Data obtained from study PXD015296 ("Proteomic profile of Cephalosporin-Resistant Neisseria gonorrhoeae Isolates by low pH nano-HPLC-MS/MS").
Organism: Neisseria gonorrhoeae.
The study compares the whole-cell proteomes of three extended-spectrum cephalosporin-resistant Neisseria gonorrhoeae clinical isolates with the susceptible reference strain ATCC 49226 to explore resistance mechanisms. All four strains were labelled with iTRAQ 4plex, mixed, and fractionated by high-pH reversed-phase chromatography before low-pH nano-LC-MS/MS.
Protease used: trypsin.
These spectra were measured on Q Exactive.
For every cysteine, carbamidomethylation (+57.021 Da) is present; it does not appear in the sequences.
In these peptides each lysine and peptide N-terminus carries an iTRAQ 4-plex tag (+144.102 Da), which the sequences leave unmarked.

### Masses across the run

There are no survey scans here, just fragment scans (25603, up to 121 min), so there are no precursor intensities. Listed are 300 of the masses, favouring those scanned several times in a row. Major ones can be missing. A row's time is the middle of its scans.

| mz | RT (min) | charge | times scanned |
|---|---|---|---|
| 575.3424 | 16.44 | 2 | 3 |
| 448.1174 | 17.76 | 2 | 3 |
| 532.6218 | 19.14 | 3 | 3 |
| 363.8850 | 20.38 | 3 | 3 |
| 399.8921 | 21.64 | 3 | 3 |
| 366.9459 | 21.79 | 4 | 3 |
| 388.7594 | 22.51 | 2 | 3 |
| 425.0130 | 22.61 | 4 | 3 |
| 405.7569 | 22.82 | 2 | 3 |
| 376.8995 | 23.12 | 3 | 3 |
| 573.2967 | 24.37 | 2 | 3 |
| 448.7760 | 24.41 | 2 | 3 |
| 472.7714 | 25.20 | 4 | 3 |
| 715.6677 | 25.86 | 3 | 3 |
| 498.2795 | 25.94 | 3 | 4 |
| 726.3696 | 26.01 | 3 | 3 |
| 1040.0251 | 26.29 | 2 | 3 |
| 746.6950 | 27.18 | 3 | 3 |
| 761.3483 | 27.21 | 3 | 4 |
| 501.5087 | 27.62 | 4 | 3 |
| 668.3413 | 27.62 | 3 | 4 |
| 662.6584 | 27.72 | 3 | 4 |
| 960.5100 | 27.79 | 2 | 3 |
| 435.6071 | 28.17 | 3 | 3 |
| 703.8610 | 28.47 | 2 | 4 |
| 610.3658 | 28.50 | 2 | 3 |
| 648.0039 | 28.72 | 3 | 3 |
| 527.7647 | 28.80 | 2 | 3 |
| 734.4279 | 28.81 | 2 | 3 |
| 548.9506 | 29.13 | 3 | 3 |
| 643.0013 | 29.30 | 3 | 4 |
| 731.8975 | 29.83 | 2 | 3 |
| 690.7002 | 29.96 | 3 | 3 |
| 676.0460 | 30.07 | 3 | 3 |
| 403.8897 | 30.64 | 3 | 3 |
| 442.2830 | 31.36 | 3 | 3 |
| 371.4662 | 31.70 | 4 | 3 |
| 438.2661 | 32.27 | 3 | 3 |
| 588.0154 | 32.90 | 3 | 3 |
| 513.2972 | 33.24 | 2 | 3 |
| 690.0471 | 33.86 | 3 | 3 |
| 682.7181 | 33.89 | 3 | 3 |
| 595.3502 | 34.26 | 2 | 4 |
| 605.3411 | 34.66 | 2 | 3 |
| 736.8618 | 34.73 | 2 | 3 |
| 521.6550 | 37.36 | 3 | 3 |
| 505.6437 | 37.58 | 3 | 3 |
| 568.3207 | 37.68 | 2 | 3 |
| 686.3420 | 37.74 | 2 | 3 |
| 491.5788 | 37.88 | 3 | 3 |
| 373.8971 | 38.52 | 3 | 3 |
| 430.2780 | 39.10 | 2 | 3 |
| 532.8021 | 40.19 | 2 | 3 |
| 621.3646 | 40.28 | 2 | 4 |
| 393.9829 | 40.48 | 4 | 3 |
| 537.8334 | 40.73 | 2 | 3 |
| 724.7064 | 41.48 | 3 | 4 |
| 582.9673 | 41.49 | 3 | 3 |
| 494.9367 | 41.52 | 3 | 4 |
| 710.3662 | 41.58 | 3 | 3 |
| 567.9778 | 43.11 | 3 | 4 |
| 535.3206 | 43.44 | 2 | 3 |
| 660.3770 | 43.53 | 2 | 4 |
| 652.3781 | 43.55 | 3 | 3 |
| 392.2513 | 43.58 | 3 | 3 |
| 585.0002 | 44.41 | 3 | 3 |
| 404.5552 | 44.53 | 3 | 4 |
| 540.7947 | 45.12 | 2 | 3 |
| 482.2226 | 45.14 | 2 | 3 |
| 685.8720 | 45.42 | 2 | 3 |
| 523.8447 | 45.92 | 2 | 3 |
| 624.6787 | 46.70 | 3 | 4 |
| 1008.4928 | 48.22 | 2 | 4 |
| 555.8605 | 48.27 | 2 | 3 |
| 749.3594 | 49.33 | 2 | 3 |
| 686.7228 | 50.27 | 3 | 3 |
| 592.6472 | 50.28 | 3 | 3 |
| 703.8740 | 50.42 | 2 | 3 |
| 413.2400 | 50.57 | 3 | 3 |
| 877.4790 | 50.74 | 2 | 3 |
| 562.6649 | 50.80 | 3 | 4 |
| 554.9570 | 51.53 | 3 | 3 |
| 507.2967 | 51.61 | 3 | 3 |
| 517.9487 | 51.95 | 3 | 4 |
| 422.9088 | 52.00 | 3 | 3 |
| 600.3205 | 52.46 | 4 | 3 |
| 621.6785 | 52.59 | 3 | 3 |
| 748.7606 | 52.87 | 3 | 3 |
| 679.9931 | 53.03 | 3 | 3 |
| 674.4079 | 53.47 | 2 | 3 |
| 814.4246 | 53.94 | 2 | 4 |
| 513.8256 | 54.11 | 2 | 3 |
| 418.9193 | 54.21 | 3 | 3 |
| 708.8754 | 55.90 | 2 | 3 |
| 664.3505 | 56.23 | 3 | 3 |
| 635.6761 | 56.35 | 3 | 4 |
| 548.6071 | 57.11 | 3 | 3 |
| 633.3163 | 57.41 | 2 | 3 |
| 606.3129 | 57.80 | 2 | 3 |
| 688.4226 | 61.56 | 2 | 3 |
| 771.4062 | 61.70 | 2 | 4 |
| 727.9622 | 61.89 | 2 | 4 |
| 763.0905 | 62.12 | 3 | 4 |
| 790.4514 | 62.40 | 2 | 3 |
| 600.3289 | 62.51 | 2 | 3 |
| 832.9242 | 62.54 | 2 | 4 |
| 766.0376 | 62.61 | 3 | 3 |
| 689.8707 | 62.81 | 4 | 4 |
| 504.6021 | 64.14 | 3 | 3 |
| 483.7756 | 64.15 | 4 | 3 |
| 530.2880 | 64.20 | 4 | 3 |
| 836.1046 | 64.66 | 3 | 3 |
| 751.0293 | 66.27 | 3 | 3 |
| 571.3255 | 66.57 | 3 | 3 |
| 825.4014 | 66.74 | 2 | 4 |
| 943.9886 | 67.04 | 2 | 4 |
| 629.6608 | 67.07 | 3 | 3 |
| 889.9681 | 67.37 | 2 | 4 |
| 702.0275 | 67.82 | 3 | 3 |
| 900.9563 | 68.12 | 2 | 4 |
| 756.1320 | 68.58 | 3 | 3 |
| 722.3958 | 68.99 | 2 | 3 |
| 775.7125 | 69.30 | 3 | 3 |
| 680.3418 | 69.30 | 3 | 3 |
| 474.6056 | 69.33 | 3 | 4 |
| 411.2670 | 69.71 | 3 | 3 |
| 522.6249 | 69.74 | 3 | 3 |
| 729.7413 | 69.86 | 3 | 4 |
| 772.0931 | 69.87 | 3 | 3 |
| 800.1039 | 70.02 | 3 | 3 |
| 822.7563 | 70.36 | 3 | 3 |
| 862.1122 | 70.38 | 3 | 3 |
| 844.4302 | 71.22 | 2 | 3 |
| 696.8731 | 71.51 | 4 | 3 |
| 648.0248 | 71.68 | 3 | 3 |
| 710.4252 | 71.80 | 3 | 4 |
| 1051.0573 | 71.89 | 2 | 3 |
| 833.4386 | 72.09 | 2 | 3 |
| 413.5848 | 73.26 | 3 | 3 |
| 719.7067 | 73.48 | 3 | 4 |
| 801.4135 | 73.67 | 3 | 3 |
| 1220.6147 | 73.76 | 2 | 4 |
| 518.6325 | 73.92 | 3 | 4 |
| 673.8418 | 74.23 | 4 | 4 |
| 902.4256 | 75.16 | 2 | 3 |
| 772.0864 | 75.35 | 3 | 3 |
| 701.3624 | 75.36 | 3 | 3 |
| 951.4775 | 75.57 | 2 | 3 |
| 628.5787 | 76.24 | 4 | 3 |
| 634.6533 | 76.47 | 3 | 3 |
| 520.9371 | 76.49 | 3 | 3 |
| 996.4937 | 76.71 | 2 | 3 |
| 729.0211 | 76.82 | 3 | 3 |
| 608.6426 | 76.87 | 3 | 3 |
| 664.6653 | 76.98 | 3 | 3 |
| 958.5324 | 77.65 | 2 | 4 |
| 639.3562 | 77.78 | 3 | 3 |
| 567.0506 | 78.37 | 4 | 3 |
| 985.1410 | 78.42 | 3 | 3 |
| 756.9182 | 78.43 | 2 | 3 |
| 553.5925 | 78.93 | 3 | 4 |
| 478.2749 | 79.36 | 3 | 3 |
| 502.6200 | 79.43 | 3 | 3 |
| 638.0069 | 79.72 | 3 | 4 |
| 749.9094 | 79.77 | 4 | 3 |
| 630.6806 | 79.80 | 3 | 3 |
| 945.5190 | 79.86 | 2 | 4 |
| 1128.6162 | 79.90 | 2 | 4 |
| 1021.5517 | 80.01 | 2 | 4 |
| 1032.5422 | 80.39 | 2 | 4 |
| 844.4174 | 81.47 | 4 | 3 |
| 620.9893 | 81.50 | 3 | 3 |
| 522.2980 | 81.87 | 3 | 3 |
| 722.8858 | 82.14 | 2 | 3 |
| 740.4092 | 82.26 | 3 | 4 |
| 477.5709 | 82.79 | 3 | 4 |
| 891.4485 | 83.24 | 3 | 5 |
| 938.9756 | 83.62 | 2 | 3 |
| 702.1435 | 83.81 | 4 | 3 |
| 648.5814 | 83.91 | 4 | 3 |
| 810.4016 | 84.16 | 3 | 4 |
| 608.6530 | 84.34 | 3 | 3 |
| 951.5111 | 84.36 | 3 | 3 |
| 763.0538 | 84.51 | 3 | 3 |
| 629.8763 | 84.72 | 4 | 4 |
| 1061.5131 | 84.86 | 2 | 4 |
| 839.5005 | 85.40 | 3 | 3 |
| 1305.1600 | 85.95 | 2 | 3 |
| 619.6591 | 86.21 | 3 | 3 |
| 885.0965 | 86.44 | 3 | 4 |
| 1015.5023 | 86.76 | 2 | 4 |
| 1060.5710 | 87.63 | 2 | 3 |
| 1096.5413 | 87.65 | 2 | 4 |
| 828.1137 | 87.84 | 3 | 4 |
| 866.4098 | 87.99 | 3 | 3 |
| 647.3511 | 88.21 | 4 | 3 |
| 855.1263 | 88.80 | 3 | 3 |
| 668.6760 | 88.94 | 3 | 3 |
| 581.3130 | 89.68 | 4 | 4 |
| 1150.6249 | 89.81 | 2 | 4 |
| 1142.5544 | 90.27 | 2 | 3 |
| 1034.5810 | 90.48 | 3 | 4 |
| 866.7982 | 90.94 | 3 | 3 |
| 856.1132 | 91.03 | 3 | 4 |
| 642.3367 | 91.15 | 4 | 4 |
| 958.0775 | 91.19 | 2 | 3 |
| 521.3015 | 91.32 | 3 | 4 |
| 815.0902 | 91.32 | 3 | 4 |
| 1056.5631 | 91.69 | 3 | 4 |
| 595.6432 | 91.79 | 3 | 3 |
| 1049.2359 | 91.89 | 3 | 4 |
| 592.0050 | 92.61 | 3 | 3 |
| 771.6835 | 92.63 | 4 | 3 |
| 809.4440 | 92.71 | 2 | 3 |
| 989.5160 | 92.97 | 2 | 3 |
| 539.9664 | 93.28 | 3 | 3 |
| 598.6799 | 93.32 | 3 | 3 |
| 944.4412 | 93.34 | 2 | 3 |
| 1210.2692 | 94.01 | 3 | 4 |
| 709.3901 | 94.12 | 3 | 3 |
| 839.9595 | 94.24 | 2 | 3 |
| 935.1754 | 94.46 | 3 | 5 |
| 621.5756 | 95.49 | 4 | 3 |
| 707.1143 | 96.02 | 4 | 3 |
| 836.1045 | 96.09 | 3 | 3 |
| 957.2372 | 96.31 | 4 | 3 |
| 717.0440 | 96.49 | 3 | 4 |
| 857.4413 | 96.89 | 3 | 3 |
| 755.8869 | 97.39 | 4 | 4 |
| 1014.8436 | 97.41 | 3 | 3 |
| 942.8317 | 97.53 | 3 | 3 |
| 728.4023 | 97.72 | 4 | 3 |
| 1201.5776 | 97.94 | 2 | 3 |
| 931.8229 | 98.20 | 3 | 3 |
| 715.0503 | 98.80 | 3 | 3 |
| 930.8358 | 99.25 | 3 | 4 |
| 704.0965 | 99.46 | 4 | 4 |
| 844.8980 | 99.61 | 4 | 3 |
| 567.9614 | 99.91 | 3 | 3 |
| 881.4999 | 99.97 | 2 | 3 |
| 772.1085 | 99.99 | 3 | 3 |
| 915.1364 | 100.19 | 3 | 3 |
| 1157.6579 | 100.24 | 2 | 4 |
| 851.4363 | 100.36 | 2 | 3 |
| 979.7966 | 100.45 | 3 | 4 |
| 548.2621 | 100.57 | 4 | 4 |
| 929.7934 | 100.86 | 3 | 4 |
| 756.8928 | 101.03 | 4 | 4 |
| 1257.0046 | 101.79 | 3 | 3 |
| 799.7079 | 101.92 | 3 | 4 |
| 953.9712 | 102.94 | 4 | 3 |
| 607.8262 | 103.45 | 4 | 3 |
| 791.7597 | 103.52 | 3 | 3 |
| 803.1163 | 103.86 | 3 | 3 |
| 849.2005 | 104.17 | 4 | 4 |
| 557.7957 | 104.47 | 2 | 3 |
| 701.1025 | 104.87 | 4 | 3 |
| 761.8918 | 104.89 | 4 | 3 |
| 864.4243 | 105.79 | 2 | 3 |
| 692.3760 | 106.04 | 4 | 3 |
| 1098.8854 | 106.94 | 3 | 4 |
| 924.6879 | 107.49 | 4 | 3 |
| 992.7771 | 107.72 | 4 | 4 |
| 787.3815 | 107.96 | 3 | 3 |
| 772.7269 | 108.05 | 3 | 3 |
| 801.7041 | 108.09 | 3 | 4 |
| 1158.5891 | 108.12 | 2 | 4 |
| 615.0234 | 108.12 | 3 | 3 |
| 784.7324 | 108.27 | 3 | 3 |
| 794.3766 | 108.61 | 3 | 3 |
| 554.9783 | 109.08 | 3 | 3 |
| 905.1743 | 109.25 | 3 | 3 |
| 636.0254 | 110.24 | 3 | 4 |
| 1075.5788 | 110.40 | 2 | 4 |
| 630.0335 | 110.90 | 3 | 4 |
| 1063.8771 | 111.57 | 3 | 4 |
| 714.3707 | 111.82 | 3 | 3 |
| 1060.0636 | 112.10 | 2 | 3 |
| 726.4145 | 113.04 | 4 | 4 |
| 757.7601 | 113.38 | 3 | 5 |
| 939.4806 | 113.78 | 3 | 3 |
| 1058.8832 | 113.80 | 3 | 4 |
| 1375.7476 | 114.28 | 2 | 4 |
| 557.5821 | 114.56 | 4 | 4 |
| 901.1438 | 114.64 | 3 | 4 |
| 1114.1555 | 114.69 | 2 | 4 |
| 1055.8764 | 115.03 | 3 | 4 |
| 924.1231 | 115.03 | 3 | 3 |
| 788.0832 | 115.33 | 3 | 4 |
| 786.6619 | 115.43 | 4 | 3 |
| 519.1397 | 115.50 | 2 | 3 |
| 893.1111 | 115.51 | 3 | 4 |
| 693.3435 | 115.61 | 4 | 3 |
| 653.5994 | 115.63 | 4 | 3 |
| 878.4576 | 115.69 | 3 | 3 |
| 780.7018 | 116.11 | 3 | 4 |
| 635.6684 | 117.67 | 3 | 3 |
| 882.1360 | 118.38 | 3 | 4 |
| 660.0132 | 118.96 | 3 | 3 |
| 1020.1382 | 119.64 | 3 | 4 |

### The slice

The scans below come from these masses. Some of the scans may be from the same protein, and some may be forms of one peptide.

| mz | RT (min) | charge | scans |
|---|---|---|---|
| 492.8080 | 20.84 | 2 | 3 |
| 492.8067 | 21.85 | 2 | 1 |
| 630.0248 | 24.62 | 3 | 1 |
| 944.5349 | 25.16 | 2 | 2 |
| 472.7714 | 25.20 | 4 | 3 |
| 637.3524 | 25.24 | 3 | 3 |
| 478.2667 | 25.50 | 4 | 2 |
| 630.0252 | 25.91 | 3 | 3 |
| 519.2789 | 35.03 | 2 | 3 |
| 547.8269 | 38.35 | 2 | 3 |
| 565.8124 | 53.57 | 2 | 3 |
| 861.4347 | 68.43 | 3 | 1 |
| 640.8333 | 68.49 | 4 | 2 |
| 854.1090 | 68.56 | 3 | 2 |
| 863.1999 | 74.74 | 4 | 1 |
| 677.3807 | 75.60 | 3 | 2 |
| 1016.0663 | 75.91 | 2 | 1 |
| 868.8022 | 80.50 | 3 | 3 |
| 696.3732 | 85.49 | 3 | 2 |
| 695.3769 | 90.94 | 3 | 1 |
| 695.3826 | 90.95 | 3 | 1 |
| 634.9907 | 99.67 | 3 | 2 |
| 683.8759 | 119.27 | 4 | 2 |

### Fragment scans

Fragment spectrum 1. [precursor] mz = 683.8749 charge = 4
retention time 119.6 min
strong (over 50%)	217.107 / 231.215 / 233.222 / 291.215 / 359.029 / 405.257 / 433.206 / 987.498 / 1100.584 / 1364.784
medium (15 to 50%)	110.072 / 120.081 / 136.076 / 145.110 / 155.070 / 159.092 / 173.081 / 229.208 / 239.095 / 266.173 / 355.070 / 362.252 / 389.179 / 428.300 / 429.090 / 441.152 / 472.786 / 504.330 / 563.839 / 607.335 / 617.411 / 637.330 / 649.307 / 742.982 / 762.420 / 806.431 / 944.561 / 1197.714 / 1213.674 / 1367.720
Hits:
  RLNN(deam)DTQLIITTTGNWELVNK, probability 0.40
  RLN(deam)NDTQLIITTTGNWELVNK, probability 0.40
  anything else, probability 0.20
The site of the modification is ambiguous.
Protein: Type IV pilus biogenesis and competence protein PilQ (pilQ, Q5FAD2)
Marked peaks for the leading candidate: 145.110 tag ion, 159.092 imm W, 291.215 y1, 405.257 y2, 504.330 y3, 607.335 b9^2+, 617.411 y4, 987.498 b7, 1100.584 b8, 1213.674 b9

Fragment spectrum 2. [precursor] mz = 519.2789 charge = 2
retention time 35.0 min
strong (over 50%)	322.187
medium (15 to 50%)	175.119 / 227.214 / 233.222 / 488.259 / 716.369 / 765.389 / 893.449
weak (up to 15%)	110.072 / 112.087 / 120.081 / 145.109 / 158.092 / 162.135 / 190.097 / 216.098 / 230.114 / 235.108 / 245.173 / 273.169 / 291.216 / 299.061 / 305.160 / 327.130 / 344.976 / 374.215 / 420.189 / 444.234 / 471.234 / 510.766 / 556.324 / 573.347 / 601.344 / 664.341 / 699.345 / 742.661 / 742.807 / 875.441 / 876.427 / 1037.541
Hits:
  QTNIDFR, probability 0.99
Protein: Type IV pilus biogenesis and competence protein PilQ (pilQ, Q5FAD2)
Marked peaks: 112.087 imm R-NH3, 120.081 imm F, 145.109 tag ion, 158.092 y1-NH3, 175.119 y1, 216.098 int(TN), 245.173 a1, 273.169 b1, 305.160 y2-NH3, 322.187 y2, 374.215 b2, 420.189 y3-NH3, 471.234 b3-NH3, 488.259 b3, 510.766 precursor-NH3^2+, 573.347 a4, 601.344 b4, 664.341 y5, 699.345 b5-NH3, 716.369 b5, 765.389 y6

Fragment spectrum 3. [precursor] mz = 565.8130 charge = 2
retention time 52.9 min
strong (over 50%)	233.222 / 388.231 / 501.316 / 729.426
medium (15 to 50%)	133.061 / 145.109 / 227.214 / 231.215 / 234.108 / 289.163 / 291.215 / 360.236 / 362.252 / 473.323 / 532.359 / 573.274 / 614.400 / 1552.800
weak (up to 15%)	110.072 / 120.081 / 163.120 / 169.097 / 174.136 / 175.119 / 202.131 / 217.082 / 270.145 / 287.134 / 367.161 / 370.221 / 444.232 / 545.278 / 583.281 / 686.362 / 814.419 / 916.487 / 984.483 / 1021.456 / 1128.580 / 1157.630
Hits:
  GSVLIDPATN, probability 0.99
Protein: Type IV pilus biogenesis and competence protein PilQ (pilQ, Q5FAD2)
Marked peaks: 133.061 y1, 145.109 tag ion, 169.097 int(PA), 174.136 a1, 202.131 b1, 217.082 y2-NH3, 234.108 y2, 270.145 int(PAT), 287.134 y3-H2O, 289.163 b2, 360.236 a3, 370.221 b3-H2O, 388.231 b3, 473.323 a4, 501.316 b4, 614.400 b5, 729.426 b6

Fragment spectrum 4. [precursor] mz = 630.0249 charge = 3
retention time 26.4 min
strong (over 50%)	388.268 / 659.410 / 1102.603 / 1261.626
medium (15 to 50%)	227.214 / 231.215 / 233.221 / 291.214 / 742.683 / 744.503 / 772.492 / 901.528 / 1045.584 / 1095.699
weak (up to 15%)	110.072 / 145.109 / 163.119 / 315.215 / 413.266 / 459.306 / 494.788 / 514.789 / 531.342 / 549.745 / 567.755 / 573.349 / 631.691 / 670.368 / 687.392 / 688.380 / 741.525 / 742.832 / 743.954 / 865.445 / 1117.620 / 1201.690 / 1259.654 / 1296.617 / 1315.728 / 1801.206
Hits:
  KQNLESGGVNNAPK, probability 0.99
Protein: Type IV pilus biogenesis and competence protein PilQ (pilQ, Q5FAD2)
Marked peaks: 145.109 tag ion, 291.214 y1, 388.268 y2, 459.306 y3, 494.788 b6^2+, 514.789 b7-NH3^2+, 573.349 y4, 659.410 b3, 670.368 y5-NH3, 687.392 y5, 744.503 a4, 772.492 b4, 901.528 b5, 1045.584 b7, 1102.603 b8, 1201.690 b9, 1315.728 b10

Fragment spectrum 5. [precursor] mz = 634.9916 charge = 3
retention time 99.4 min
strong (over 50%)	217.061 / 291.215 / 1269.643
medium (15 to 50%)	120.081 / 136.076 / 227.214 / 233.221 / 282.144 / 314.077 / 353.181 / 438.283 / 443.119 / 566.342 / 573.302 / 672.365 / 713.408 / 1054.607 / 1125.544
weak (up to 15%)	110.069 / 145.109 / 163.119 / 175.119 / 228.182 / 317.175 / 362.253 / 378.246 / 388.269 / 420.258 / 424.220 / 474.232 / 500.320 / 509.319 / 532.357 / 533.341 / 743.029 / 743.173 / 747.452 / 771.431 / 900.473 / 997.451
Hits:
  DVPWDQALDLVMQ(deam)AR via the M+1 peak, probability 0.20
  DVPWDQ(deam)ALDLVMQAR via the M+1 peak, probability 0.15
  anything else, probability 0.65
Protein: Type IV pilus biogenesis and competence protein PilQ (pilQ, Q5FAD2), if the peptide is right
Marked peaks for the leading candidate: 145.109 tag ion, 175.119 y1, 573.302 y10^2+

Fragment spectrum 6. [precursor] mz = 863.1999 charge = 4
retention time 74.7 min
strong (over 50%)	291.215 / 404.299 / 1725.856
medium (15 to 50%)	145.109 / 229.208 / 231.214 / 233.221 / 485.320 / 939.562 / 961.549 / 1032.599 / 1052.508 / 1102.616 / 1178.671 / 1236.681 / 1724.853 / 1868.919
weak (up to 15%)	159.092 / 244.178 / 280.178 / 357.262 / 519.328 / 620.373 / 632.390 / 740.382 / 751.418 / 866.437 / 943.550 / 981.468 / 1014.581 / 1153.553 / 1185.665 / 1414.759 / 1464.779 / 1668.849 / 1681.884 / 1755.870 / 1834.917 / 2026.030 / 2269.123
Hits:
  LKNETSAFGWGVNSGFGGGDKWEAQTK via the M+2 peak, probability 0.80
  LKNETSAFGWGVN(deam)SGFGGGDKWEAQTK via the M+1 peak, probability 0.05
The 1 Da shift has two readings: isotope or deamidation.
Protein: Type IV pilus biogenesis and competence protein PilQ (pilQ, Q5FAD2)
Marked peaks for the leading candidate: 145.109 tag ion, 159.092 imm W, 291.215 y1, 740.382 b11^2+, 943.550 b6-H2O, 961.549 b6, 1014.581 b7-H2O, 1032.599 b7, 1178.671 y7, 1236.681 b9, 1464.779 y11, 1668.849 y13, 1755.870 y14, 2026.030 y17, 2269.123 y19

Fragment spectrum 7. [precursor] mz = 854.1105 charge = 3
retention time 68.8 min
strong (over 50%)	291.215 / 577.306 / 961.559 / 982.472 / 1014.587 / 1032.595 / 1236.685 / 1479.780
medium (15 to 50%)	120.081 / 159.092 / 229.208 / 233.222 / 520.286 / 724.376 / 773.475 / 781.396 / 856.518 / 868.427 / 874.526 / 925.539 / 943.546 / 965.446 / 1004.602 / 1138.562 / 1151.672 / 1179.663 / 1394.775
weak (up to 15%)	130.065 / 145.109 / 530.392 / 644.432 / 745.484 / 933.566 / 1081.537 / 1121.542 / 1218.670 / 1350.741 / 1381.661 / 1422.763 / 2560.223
Hits:
  LKNETSAFGWGVNSGFGGGDK, probability 0.99
Protein: Type IV pilus biogenesis and competence protein PilQ (pilQ, Q5FAD2)
Marked peaks: 120.081 imm F, 145.109 tag ion, 159.092 imm W, 291.215 y1, 520.286 y4, 530.392 b2, 577.306 y5, 644.432 b3, 724.376 y6, 745.484 a4, 773.475 b4, 781.396 y7, 856.518 b5-H2O, 868.427 y8, 874.526 b5, 933.566 a6, 943.546 b6-H2O, 961.559 b6, 965.446 y9-NH3, 982.472 y9, 1004.602 a7, 1014.587 b7-H2O, 1032.595 b7, 1081.537 y10, 1121.542 y11-NH3, 1138.562 y11, 1151.672 a8, 1179.663 b8, 1218.670 b9-H2O, 1236.685 b9, 1381.661 y13, 1394.775 a10, 1422.763 b10, 1479.780 b11

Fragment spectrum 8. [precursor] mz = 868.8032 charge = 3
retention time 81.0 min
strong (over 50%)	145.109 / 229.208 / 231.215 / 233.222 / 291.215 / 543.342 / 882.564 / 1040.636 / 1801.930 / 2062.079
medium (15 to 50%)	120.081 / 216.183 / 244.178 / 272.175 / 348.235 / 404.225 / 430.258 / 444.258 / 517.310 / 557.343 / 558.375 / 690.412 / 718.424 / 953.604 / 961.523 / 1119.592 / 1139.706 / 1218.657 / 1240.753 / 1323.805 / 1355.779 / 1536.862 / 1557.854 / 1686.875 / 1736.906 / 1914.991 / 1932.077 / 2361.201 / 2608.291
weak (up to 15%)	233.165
Hits:
  VWIFIN(deam)ESDDTVSAPARPAVK, probability 0.70
  VWIFINESDDTVSAPARPAVK via the M+1 peak, probability 0.25
The 1 Da shift has two readings: isotope or deamidation.
Protein: Type IV pilus biogenesis and competence protein PilQ (pilQ, Q5FAD2)
Marked peaks for the leading candidate: 120.081 imm F, 145.109 tag ion, 216.183 a1, 244.178 b1, 291.215 y1, 430.258 b2, 543.342 b3, 558.375 y4, 690.412 b4, 882.564 y7, 953.604 y8, 1040.636 y9, 1139.706 y10, 1240.753 y11, 1355.779 y12, 1557.854 y14, 1686.875 y15, 1914.991 y17, 2062.079 y18

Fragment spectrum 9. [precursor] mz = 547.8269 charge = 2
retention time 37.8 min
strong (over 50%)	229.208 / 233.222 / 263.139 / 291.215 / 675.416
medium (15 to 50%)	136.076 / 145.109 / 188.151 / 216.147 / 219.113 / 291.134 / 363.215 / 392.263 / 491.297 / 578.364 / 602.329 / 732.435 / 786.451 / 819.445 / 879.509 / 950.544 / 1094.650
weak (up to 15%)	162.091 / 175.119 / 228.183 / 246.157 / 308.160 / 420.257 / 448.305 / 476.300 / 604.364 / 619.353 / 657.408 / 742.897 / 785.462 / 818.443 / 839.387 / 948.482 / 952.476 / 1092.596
Hits:
  AFLQAEK, probability 0.99
Protein: Type IV pilus biogenesis and competence protein PilQ (pilQ, Q5FAD2)
Marked peaks: 145.109 tag ion, 188.151 a1, 216.147 b1, 291.215 y1, 363.215 b2, 420.257 y2, 448.305 a3, 476.300 b3, 491.297 y3, 602.329 y4-NH3, 604.364 b4, 619.353 y4, 732.435 y5, 879.509 y6, 1094.650 precursor

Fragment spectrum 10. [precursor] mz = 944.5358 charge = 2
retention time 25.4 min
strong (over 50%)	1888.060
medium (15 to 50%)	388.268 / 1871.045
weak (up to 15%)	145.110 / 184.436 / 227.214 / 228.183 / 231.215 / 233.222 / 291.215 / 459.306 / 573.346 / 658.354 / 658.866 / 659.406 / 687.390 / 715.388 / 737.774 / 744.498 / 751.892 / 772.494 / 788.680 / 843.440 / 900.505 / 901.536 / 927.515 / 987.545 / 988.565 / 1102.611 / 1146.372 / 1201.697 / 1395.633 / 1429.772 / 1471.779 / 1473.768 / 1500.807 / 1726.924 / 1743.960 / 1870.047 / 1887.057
The same neutral mass as scan 4, in a different charge state. Shared peaks include scan 4's b5, b8, b9, y1, y2, y3, y4 and y5.
Hits:
  KQNLESGGVNNAPK, probability 0.99
Protein: Type IV pilus biogenesis and competence protein PilQ (pilQ, Q5FAD2)
Marked peaks: 145.110 tag ion, 291.215 y1, 388.268 y2, 459.306 y3, 573.346 y4, 659.406 b3, 687.390 y5, 715.388 b11^2+, 744.498 a4, 772.494 b4, 900.505 y8, 901.536 b5, 987.545 y9, 988.565 b6, 1102.611 b8, 1201.697 b9, 1429.772 b11, 1471.779 y13, 1500.807 b12, 1888.060 precursor

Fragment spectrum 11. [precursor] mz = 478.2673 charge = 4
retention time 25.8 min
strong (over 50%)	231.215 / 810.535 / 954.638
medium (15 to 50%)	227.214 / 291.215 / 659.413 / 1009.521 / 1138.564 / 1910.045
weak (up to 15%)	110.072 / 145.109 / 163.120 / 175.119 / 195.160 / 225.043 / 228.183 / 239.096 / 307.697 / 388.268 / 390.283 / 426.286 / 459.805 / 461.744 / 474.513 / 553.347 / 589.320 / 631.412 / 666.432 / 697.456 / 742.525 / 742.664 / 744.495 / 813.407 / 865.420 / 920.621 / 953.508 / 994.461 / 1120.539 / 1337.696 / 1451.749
Hits: unknown

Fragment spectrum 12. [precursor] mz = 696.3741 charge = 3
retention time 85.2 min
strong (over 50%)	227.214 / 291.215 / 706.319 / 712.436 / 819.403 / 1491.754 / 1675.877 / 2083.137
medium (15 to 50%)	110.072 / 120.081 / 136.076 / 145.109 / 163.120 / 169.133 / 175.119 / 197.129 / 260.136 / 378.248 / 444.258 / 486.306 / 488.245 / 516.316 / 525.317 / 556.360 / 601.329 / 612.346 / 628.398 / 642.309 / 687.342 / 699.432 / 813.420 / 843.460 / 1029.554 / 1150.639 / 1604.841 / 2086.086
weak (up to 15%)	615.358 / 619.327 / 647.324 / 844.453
Hits:
  LIDELDVPAQQ(deam)VMIEAR via the M+2 peak, probability 0.25
  LIDELDVPAQ(deam)QVMIEAR via the M+2 peak, probability 0.25
  anything else, probability 0.50
Protein: Type IV pilus biogenesis and competence protein PilQ (pilQ, Q5FAD2), if the peptide is right
Marked peaks for the leading candidate: 145.109 tag ion, 175.119 y1, 486.306 b3, 488.245 y8^2+, 615.358 b4, 619.327 y5, 843.460 b6

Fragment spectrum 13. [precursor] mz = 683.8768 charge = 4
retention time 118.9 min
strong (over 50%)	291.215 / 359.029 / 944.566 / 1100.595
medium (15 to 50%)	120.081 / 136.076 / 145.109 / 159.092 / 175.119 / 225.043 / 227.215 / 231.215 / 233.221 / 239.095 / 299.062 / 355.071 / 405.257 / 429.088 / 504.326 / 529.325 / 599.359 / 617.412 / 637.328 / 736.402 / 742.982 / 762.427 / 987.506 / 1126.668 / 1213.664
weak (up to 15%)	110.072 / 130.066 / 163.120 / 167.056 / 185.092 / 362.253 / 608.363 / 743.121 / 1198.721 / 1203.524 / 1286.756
Hits:
  RLN(deam)NDTQLIITTTGNWELVNK, probability 0.70
  RLNN(deam)DTQLIITTTGNWELVNK, probability 0.15
  anything else, probability 0.15
The site of the modification is ambiguous.
Protein: Type IV pilus biogenesis and competence protein PilQ (pilQ, Q5FAD2)
Marked peaks for the leading candidate: 145.109 tag ion, 159.092 imm W, 291.215 y1, 405.257 y2, 504.326 y3, 529.325 b3, 617.412 y4, 987.506 b7, 1100.595 b8, 1213.664 b9

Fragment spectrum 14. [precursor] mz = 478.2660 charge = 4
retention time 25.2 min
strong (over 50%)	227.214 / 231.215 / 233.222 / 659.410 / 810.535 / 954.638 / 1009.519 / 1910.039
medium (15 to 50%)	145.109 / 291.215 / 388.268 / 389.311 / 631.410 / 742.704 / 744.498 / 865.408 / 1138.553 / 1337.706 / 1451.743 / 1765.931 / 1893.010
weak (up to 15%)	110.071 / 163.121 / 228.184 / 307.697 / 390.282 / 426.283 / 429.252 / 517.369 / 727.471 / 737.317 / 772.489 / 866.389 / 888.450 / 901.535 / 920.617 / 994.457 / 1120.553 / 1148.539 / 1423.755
Hits: no peptide assigned

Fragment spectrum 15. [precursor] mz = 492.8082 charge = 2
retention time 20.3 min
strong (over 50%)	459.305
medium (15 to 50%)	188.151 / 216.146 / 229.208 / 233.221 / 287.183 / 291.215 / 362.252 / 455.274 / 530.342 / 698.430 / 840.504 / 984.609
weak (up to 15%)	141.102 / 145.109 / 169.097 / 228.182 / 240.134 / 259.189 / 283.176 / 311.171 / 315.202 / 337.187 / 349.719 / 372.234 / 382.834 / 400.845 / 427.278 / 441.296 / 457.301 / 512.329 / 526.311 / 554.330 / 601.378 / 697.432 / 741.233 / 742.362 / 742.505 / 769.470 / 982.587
Hits:
  AAPAAPAK, probability 0.99
Protein: Type IV pilus biogenesis and competence protein PilQ (pilQ, Q5FAD2)
Marked peaks: 141.102 int(AP-CO), 145.109 tag ion, 169.097 int(AP), 188.151 a1, 216.146 b1, 240.134 int(APA), 259.189 a2, 287.183 b2, 291.215 y1, 311.171 int(APAA), 337.187 int(PAAP), 349.719 y6^2+, 362.252 y2, 427.278 a4, 441.296 y3-H2O, 455.274 b4, 459.305 y3, 512.329 y4-H2O, 526.311 b5, 530.342 y4, 601.378 y5, 698.430 y6, 769.470 y7, 984.609 precursor

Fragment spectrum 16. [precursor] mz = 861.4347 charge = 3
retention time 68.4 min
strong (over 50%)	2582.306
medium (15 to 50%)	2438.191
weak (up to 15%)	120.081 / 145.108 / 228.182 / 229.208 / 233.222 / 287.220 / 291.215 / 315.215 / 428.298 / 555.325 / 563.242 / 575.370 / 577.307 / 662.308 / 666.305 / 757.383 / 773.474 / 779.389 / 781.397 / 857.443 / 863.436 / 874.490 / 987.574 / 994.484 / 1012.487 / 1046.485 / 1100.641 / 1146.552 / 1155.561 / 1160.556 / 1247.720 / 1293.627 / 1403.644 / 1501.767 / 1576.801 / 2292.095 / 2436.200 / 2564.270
Hits: no peptide assigned

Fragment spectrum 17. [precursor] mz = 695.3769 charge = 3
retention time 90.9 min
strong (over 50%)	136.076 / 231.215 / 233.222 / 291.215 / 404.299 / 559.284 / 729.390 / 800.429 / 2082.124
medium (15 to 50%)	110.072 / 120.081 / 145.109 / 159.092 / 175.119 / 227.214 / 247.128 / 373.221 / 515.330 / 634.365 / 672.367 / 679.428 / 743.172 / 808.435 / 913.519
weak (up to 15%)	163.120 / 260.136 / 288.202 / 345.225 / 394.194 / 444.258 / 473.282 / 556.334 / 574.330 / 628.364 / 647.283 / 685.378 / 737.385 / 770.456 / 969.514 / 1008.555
Hits:
  DIADLGALYSQNFQLK, probability 0.90
Protein: Type IV pilus biogenesis and competence protein PilQ (pilQ, Q5FAD2)
Marked peaks: 120.081 imm F, 136.076 imm Y, 145.109 tag ion, 260.136 b1, 291.215 y1, 345.225 a2, 373.221 b2, 404.299 y2, 444.258 b3, 515.330 y3-NH3, 559.284 b4, 672.367 b5, 679.428 y4, 729.390 b6, 800.429 b7, 913.519 b8, 1008.555 y7

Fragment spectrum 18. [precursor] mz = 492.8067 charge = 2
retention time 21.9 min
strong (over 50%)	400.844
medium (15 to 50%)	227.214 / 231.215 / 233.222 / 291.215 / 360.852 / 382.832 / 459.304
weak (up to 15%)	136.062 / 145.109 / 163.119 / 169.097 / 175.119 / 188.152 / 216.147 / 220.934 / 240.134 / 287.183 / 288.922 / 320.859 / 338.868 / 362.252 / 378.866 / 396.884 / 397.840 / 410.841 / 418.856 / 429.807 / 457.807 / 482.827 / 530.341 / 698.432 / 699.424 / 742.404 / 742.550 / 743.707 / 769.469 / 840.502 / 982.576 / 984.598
The same precursor as scan 15, but 2 min later. Shared peaks include that scan's b1, b2, y1, y2, y3, y4, y6 and y7.
Hits:
  AAPAAPAK, probability 0.99
Protein: Type IV pilus biogenesis and competence protein PilQ (pilQ, Q5FAD2)
Marked peaks: 145.109 tag ion, 188.152 a1, 216.147 b1, 240.134 int(APA), 287.183 b2, 291.215 y1, 362.252 y2, 459.304 y3, 530.341 y4, 698.432 y6, 769.469 y7

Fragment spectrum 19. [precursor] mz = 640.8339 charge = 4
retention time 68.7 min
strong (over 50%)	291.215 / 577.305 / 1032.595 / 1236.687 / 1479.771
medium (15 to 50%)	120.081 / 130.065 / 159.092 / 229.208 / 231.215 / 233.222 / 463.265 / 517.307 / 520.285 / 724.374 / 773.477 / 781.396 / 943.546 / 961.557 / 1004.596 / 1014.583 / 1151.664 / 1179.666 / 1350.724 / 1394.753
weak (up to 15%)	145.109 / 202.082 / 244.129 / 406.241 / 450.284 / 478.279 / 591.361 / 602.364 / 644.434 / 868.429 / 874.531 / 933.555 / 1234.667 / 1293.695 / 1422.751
Same neutral mass as scan 7, at another charge and at about the same time. Recurring here: scan 7's b10, b11, y1, y4, y5, y6, y7 and y8.
Hits:
  LKNETSAFGWGVNSGFGGGDK, probability 0.99
Protein: Type IV pilus biogenesis and competence protein PilQ (pilQ, Q5FAD2)
Marked peaks: 120.081 imm F, 145.109 tag ion, 159.092 imm W, 202.082 int(NS), 291.215 y1, 406.241 y2, 463.265 y3, 520.285 y4, 577.305 y5, 644.434 b3, 724.374 y6, 773.477 b4, 781.396 y7, 868.429 y8, 874.531 b5, 943.546 b6-H2O, 961.557 b6, 1004.596 a7, 1014.583 b7-H2O, 1032.595 b7, 1151.664 a8, 1179.666 b8, 1236.687 b9, 1422.751 b10, 1479.771 b11

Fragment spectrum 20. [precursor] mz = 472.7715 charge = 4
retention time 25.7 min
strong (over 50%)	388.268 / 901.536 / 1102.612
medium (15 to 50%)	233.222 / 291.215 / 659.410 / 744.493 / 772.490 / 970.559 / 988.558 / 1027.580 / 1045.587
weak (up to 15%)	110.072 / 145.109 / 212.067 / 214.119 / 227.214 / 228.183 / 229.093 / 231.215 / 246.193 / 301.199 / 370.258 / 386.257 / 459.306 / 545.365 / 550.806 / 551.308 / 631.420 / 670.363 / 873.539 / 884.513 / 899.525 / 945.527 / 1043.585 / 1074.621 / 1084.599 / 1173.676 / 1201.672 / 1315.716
The same neutral mass as scan 10, in a different charge state and at about the same time. Recurring here: that scan's b4, b5, b6, b8, b9, y1, y2 and y3.
Hits:
  KQNLESGGVNNAPK, probability 0.99
Protein: Type IV pilus biogenesis and competence protein PilQ (pilQ, Q5FAD2)
Marked peaks: 145.109 tag ion, 214.119 int(VN), 229.093 int(NN), 291.215 y1, 370.258 y2-H2O, 388.268 y2, 459.306 y3, 545.365 b2, 631.420 a3, 659.410 b3, 670.363 y5-NH3, 744.493 a4, 772.490 b4, 873.539 a5, 884.513 b5-NH3, 901.536 b5, 970.559 b6-H2O, 988.558 b6, 1027.580 b7-H2O, 1045.587 b7, 1074.621 a8, 1084.599 b8-H2O, 1102.612 b8, 1173.676 a9, 1201.672 b9, 1315.716 b10

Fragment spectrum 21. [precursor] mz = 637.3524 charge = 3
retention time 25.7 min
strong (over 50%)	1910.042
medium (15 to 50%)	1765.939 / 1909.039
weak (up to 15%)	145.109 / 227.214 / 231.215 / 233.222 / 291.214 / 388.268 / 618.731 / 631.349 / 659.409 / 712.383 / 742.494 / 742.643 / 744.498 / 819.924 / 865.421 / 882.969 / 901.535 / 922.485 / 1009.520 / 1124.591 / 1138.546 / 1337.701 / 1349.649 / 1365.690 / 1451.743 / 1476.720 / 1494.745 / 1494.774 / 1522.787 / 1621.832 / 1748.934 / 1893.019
Hits: no peptide assigned

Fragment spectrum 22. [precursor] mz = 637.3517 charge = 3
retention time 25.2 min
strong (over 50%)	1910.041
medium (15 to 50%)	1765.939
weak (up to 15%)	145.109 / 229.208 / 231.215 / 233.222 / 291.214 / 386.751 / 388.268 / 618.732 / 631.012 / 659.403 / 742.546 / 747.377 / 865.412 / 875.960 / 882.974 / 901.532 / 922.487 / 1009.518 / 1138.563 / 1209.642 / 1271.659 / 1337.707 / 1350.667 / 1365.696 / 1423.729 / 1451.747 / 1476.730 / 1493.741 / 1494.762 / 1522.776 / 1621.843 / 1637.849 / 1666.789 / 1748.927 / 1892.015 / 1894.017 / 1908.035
Hits: no confident match

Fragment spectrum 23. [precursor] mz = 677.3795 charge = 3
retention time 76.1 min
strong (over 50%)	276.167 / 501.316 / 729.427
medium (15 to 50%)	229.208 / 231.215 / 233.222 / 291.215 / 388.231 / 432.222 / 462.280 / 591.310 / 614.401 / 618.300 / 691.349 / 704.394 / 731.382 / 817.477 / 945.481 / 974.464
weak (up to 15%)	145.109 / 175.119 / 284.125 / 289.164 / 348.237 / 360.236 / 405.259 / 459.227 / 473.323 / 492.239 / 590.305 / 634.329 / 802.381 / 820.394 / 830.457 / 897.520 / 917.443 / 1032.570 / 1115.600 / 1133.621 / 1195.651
Against scan 3, this peptide measures about 899.51 Da heavier. Recurring here: scan 3's b2, b3, b4, b5 and b6. Shifted by that mass: scan 3's y1 to 1032.570 (y9 here), y2 to 1133.621 (y10 here).
Hits:
  GSVLIDPATNTLIVTDTR, probability 0.99
Protein: Type IV pilus biogenesis and competence protein PilQ (pilQ, Q5FAD2)
Marked peaks: 145.109 tag ion, 175.119 y1, 276.167 y2, 284.125 int(DPA), 289.164 b2, 360.236 a3, 388.231 b3, 473.323 a4, 492.239 y4, 501.316 b4, 591.310 y5, 614.401 b5, 704.394 y6, 729.427 b6, 817.477 y7, 897.520 b8, 1032.570 y9, 1115.600 y10-H2O, 1133.621 y10, 1195.651 b11-H2O
Probably mixed in: TADWIVDLGPEGGDGGGK, 3+, precursor 678.01. Ions: 291.215 y1, 348.237 y2, 405.259 y3, 432.222 b3, 462.280 y4, 618.300 b4, 634.329 y6, 691.349 y7, 731.382 b5, 820.394 y8, 830.457 b6, 917.443 y9, 945.481 b7, 974.464 y10

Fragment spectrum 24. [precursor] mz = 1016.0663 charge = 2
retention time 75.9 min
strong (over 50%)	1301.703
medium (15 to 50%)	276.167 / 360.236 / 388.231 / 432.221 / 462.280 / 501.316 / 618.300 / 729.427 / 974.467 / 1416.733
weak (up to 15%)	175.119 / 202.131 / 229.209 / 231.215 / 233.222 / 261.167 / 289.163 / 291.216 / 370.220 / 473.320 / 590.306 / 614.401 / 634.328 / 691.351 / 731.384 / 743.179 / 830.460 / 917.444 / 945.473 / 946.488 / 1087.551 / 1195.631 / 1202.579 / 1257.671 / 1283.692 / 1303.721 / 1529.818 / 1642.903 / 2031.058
Hits:
  GSVLIDPATNTLIVTDTR via the M+1 peak, probability 0.90
Protein: Type IV pilus biogenesis and competence protein PilQ (pilQ, Q5FAD2)
Marked peaks: 175.119 y1, 202.131 b1, 261.167 a2, 276.167 y2, 289.163 b2, 360.236 a3, 370.220 b3-H2O, 388.231 b3, 473.320 a4, 501.316 b4, 614.401 b5, 729.427 b6, 1283.692 y12-H2O, 1301.703 y12, 1416.733 y13, 1529.818 y14, 1642.903 y15

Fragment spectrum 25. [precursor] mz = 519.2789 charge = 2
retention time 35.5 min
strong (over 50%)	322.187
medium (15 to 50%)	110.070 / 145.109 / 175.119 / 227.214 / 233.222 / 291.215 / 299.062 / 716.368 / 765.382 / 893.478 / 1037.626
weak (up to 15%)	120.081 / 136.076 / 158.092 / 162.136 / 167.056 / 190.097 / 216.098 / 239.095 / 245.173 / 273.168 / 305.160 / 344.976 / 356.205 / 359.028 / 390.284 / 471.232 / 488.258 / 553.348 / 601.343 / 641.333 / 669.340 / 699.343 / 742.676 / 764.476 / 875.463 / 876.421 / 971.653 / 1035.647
The same precursor as scan 2. Recurring here: scan 2's b1, b3, b4, b5, y1, y2 and y6.
Hits:
  QTNIDFR, probability 0.99
Protein: Type IV pilus biogenesis and competence protein PilQ (pilQ, Q5FAD2)
Marked peaks: 120.081 imm F, 145.109 tag ion, 158.092 y1-NH3, 175.119 y1, 245.173 a1, 273.168 b1, 305.160 y2-NH3, 322.187 y2, 356.205 b2-H2O, 471.232 b3-NH3, 488.258 b3, 601.343 b4, 699.343 b5-NH3, 716.368 b5, 765.382 y6

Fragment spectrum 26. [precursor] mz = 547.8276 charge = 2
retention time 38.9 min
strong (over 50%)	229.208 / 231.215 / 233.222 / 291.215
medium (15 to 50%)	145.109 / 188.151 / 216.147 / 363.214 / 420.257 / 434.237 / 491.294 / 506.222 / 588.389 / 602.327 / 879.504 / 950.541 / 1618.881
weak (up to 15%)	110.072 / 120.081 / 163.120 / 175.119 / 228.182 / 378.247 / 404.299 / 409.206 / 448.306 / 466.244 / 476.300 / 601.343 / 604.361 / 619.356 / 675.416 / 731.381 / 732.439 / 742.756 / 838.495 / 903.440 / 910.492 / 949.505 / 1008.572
Same precursor as scan 9. The peaks in common include scan 9's b3, b4, y1, y2, y3, y4, y5 and y6.
Hits:
  AFLQAEK, probability 0.99
Protein: Type IV pilus biogenesis and competence protein PilQ (pilQ, Q5FAD2)
Marked peaks: 120.081 imm F, 145.109 tag ion, 188.151 a1, 216.147 b1, 291.215 y1, 363.214 b2, 420.257 y2, 448.306 a3, 476.300 b3, 491.294 y3, 601.343 y4-H2O, 602.327 y4-NH3, 604.361 b4, 619.356 y4, 732.439 y5, 879.504 y6

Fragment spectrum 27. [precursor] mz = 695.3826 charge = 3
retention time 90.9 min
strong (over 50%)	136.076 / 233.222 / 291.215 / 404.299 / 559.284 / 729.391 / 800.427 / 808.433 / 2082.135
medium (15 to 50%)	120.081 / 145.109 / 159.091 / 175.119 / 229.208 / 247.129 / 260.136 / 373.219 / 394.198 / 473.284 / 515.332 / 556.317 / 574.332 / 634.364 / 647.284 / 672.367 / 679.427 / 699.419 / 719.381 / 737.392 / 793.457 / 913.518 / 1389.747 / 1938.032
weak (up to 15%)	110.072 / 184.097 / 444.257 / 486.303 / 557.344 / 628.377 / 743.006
The same precursor as scan 17 and at about the same time. Recurring here: scan 17's b4, b5, b6, b7, b8, y1, y2 and y4.
Hits:
  DIADLGALYSQNFQLK, probability 0.99
Protein: Type IV pilus biogenesis and competence protein PilQ (pilQ, Q5FAD2)
Marked peaks: 120.081 imm F, 136.076 imm Y, 145.109 tag ion, 260.136 b1, 291.215 y1, 373.219 b2, 404.299 y2, 444.257 b3, 515.332 y3-NH3, 559.284 b4, 672.367 b5, 679.427 y4, 729.391 b6, 800.427 b7, 913.518 b8

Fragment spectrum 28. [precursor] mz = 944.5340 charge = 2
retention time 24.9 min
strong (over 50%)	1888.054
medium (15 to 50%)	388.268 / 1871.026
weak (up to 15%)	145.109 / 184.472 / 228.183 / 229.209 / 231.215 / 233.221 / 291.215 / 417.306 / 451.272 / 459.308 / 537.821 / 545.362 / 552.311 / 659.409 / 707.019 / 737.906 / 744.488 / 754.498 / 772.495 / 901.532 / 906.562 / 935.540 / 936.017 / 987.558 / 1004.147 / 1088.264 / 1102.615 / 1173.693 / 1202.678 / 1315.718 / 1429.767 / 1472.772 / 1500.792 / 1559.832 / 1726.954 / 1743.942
Same neutral mass as scan 4, at another charge, but 2 min earlier. Recurring here: scan 4's b3, b4, b5, b8, b10, y1, y2 and y3.
Hits:
  KQNLESGGVNNAPK, probability 0.99
Protein: Type IV pilus biogenesis and competence protein PilQ (pilQ, Q5FAD2)
Marked peaks: 145.109 tag ion, 291.215 y1, 388.268 y2, 417.306 b1, 459.308 y3, 545.362 b2, 659.409 b3, 772.495 b4, 901.532 b5, 935.540 precursor-H2O^2+, 936.017 precursor-NH3^2+, 1102.615 b8, 1315.718 b10, 1429.767 b11, 1500.792 b12, 1888.054 precursor

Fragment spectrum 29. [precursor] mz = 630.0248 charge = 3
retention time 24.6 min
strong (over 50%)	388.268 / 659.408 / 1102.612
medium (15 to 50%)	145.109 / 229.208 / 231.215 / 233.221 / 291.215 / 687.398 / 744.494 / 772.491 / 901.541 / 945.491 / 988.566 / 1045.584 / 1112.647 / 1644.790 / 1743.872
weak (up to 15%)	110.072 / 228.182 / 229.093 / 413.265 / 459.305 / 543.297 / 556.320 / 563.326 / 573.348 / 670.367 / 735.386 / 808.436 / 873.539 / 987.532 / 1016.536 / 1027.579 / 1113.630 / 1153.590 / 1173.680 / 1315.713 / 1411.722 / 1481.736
Same precursor as scan 4, but 2 min earlier. Recurring here: scan 4's b7, b8, b10, y1, y2, y3, y4 and y5.
Hits:
  KQNLESGGVNNAPK, probability 0.99
Protein: Type IV pilus biogenesis and competence protein PilQ (pilQ, Q5FAD2)
Marked peaks: 145.109 tag ion, 229.093 int(NN), 291.215 y1, 388.268 y2, 459.305 y3, 543.297 b8-NH3^2+, 556.320 y4-NH3, 573.348 y4, 659.408 b3, 670.367 y5-NH3, 687.398 y5, 744.494 a4, 772.491 b4, 873.539 a5, 901.541 b5, 987.532 y9, 988.566 b6, 1027.579 b7-H2O, 1045.584 b7, 1102.612 b8, 1315.713 b10

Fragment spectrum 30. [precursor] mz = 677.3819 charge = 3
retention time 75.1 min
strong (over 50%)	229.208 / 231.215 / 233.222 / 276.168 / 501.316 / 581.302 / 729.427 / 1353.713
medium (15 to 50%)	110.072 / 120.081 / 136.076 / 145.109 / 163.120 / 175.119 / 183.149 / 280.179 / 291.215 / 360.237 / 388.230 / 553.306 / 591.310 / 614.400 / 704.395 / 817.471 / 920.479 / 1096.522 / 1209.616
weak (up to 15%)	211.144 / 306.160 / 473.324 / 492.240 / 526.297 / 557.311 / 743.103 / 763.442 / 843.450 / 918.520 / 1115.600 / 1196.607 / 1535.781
The same precursor as scan 23. The peaks in common include scan 23's b5, b6, y1, y2, y4, y5, y6 and y7.
Hits:
  GSVLIDPATNTLIVTDTR, probability 0.99
Protein: Type IV pilus biogenesis and competence protein PilQ (pilQ, Q5FAD2)
Marked peaks: 145.109 tag ion, 175.119 y1, 276.168 y2, 360.237 a3, 388.230 b3, 473.324 a4, 492.240 y4, 501.316 b4, 591.310 y5, 614.400 b5, 704.395 y6, 729.427 b6, 817.471 y7, 918.520 y8, 1115.600 y10-H2O

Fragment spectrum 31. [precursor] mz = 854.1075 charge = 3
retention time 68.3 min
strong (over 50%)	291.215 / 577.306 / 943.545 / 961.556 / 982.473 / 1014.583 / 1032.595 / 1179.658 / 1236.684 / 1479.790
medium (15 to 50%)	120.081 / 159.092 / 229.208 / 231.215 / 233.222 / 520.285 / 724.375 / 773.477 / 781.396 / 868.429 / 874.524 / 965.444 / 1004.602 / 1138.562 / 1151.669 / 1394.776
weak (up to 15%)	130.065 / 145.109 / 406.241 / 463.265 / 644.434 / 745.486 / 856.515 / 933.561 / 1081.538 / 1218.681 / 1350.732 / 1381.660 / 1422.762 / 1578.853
Same neutral mass as scan 19, in a different charge state and at about the same time. Recurring here: scan 19's y1, y2, y3, y4, y5, y6, y7 and y8.
Hits:
  LKNETSAFGWGVNSGFGGGDK, probability 0.99
Protein: Type IV pilus biogenesis and competence protein PilQ (pilQ, Q5FAD2)
Marked peaks: 120.081 imm F, 145.109 tag ion, 159.092 imm W, 291.215 y1, 406.241 y2, 463.265 y3, 520.285 y4, 577.306 y5, 644.434 b3, 724.375 y6, 745.486 a4, 773.477 b4, 781.396 y7, 856.515 b5-H2O, 868.429 y8, 874.524 b5, 933.561 a6, 943.545 b6-H2O, 961.556 b6, 965.444 y9-NH3, 982.473 y9, 1004.602 a7, 1014.583 b7-H2O, 1032.595 b7, 1081.538 y10, 1138.562 y11, 1151.669 a8, 1179.658 b8, 1218.681 b9-H2O, 1236.684 b9, 1381.660 y13, 1394.776 a10, 1422.762 b10, 1479.790 b11, 1578.853 b12

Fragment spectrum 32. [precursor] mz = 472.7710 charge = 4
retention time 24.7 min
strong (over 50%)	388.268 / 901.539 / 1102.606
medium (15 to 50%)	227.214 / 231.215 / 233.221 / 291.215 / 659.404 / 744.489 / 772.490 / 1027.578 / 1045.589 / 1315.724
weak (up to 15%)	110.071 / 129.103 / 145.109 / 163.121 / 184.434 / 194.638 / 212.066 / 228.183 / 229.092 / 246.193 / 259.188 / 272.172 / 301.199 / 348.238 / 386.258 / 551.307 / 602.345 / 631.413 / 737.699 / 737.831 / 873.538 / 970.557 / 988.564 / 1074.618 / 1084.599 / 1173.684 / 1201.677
The same neutral mass as scan 28, at another charge and at about the same time. Recurring here: scan 28's b3, b4, b5, b8, b10, y1 and y2.
Hits:
  KQNLESGGVNNAPK, probability 0.99
Protein: Type IV pilus biogenesis and competence protein PilQ (pilQ, Q5FAD2)
Marked peaks: 145.109 tag ion, 194.638 y2^2+, 229.092 int(NN), 291.215 y1, 388.268 y2, 631.413 a3, 659.404 b3, 772.490 b4, 873.538 a5, 901.539 b5, 970.557 b6-H2O, 988.564 b6, 1027.578 b7-H2O, 1045.589 b7, 1074.618 a8, 1084.599 b8-H2O, 1102.606 b8, 1173.684 a9, 1201.677 b9, 1315.724 b10

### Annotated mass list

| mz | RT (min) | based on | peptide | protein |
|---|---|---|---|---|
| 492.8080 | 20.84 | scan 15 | AAPAAPAK | pilQ |
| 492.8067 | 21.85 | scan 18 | AAPAAPAK | pilQ |
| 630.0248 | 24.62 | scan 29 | KQNLESGGVNNAPK | pilQ |
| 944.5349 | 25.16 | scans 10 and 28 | KQNLESGGVNNAPK | pilQ |
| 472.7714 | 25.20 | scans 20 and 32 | KQNLESGGVNNAPK | pilQ |
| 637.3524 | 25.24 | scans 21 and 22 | no label | - |
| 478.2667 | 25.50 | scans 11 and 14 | no label | - |
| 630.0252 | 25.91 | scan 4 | KQNLESGGVNNAPK | pilQ |
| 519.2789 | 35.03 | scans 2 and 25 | QTNIDFR | pilQ |
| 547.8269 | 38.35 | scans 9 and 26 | AFLQAEK | pilQ |
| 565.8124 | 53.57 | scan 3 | GSVLIDPATN | pilQ |
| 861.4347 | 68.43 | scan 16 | no label | - |
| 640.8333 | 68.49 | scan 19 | LKNETSAFGWGVNSGFGGGDK | pilQ |
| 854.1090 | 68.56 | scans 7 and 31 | LKNETSAFGWGVNSGFGGGDK | pilQ |
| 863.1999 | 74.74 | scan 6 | LKNETSAFGWGVNSGFGGGDKWEAQTK via the M+2 peak (uncertain) | pilQ |
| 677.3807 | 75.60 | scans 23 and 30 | GSVLIDPATNTLIVTDTR | pilQ |
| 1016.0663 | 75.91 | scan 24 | GSVLIDPATNTLIVTDTR via the M+1 peak | pilQ |
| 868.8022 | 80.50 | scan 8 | VWIFIN(deam)ESDDTVSAPARPAVK (uncertain) | pilQ |
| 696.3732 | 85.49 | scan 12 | LIDELDVPAQQ(deam)VMIEAR via the M+2 peak (only a guess) | pilQ, if the peptide is right |
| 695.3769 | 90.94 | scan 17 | DIADLGALYSQNFQLK | pilQ |
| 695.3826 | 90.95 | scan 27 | DIADLGALYSQNFQLK | pilQ |
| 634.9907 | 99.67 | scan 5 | DVPWDQALDLVMQ(deam)AR via the M+1 peak (only a guess) | pilQ, if the peptide is right |
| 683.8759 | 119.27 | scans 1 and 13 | RLN(deam)NDTQLIITTTGNWELVNK (site uncertain) | pilQ |

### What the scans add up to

- Scans 1, 2, 3, 4, 6, 7, 8, 9, 10, 13, 15, 17, 18, 19, 20, 23, 24, 25, 26, 27, 28, 29, 30, 31 and 32: 11 peptides of Type IV pilus biogenesis and competence protein PilQ (pilQ, Q5FAD2). These scans cover residues 120-148, 179-185, 247-267, 282-295, 381-403, 433-450 and 499-525 of its 723 residues. Scans 5 and 12 may belong here too.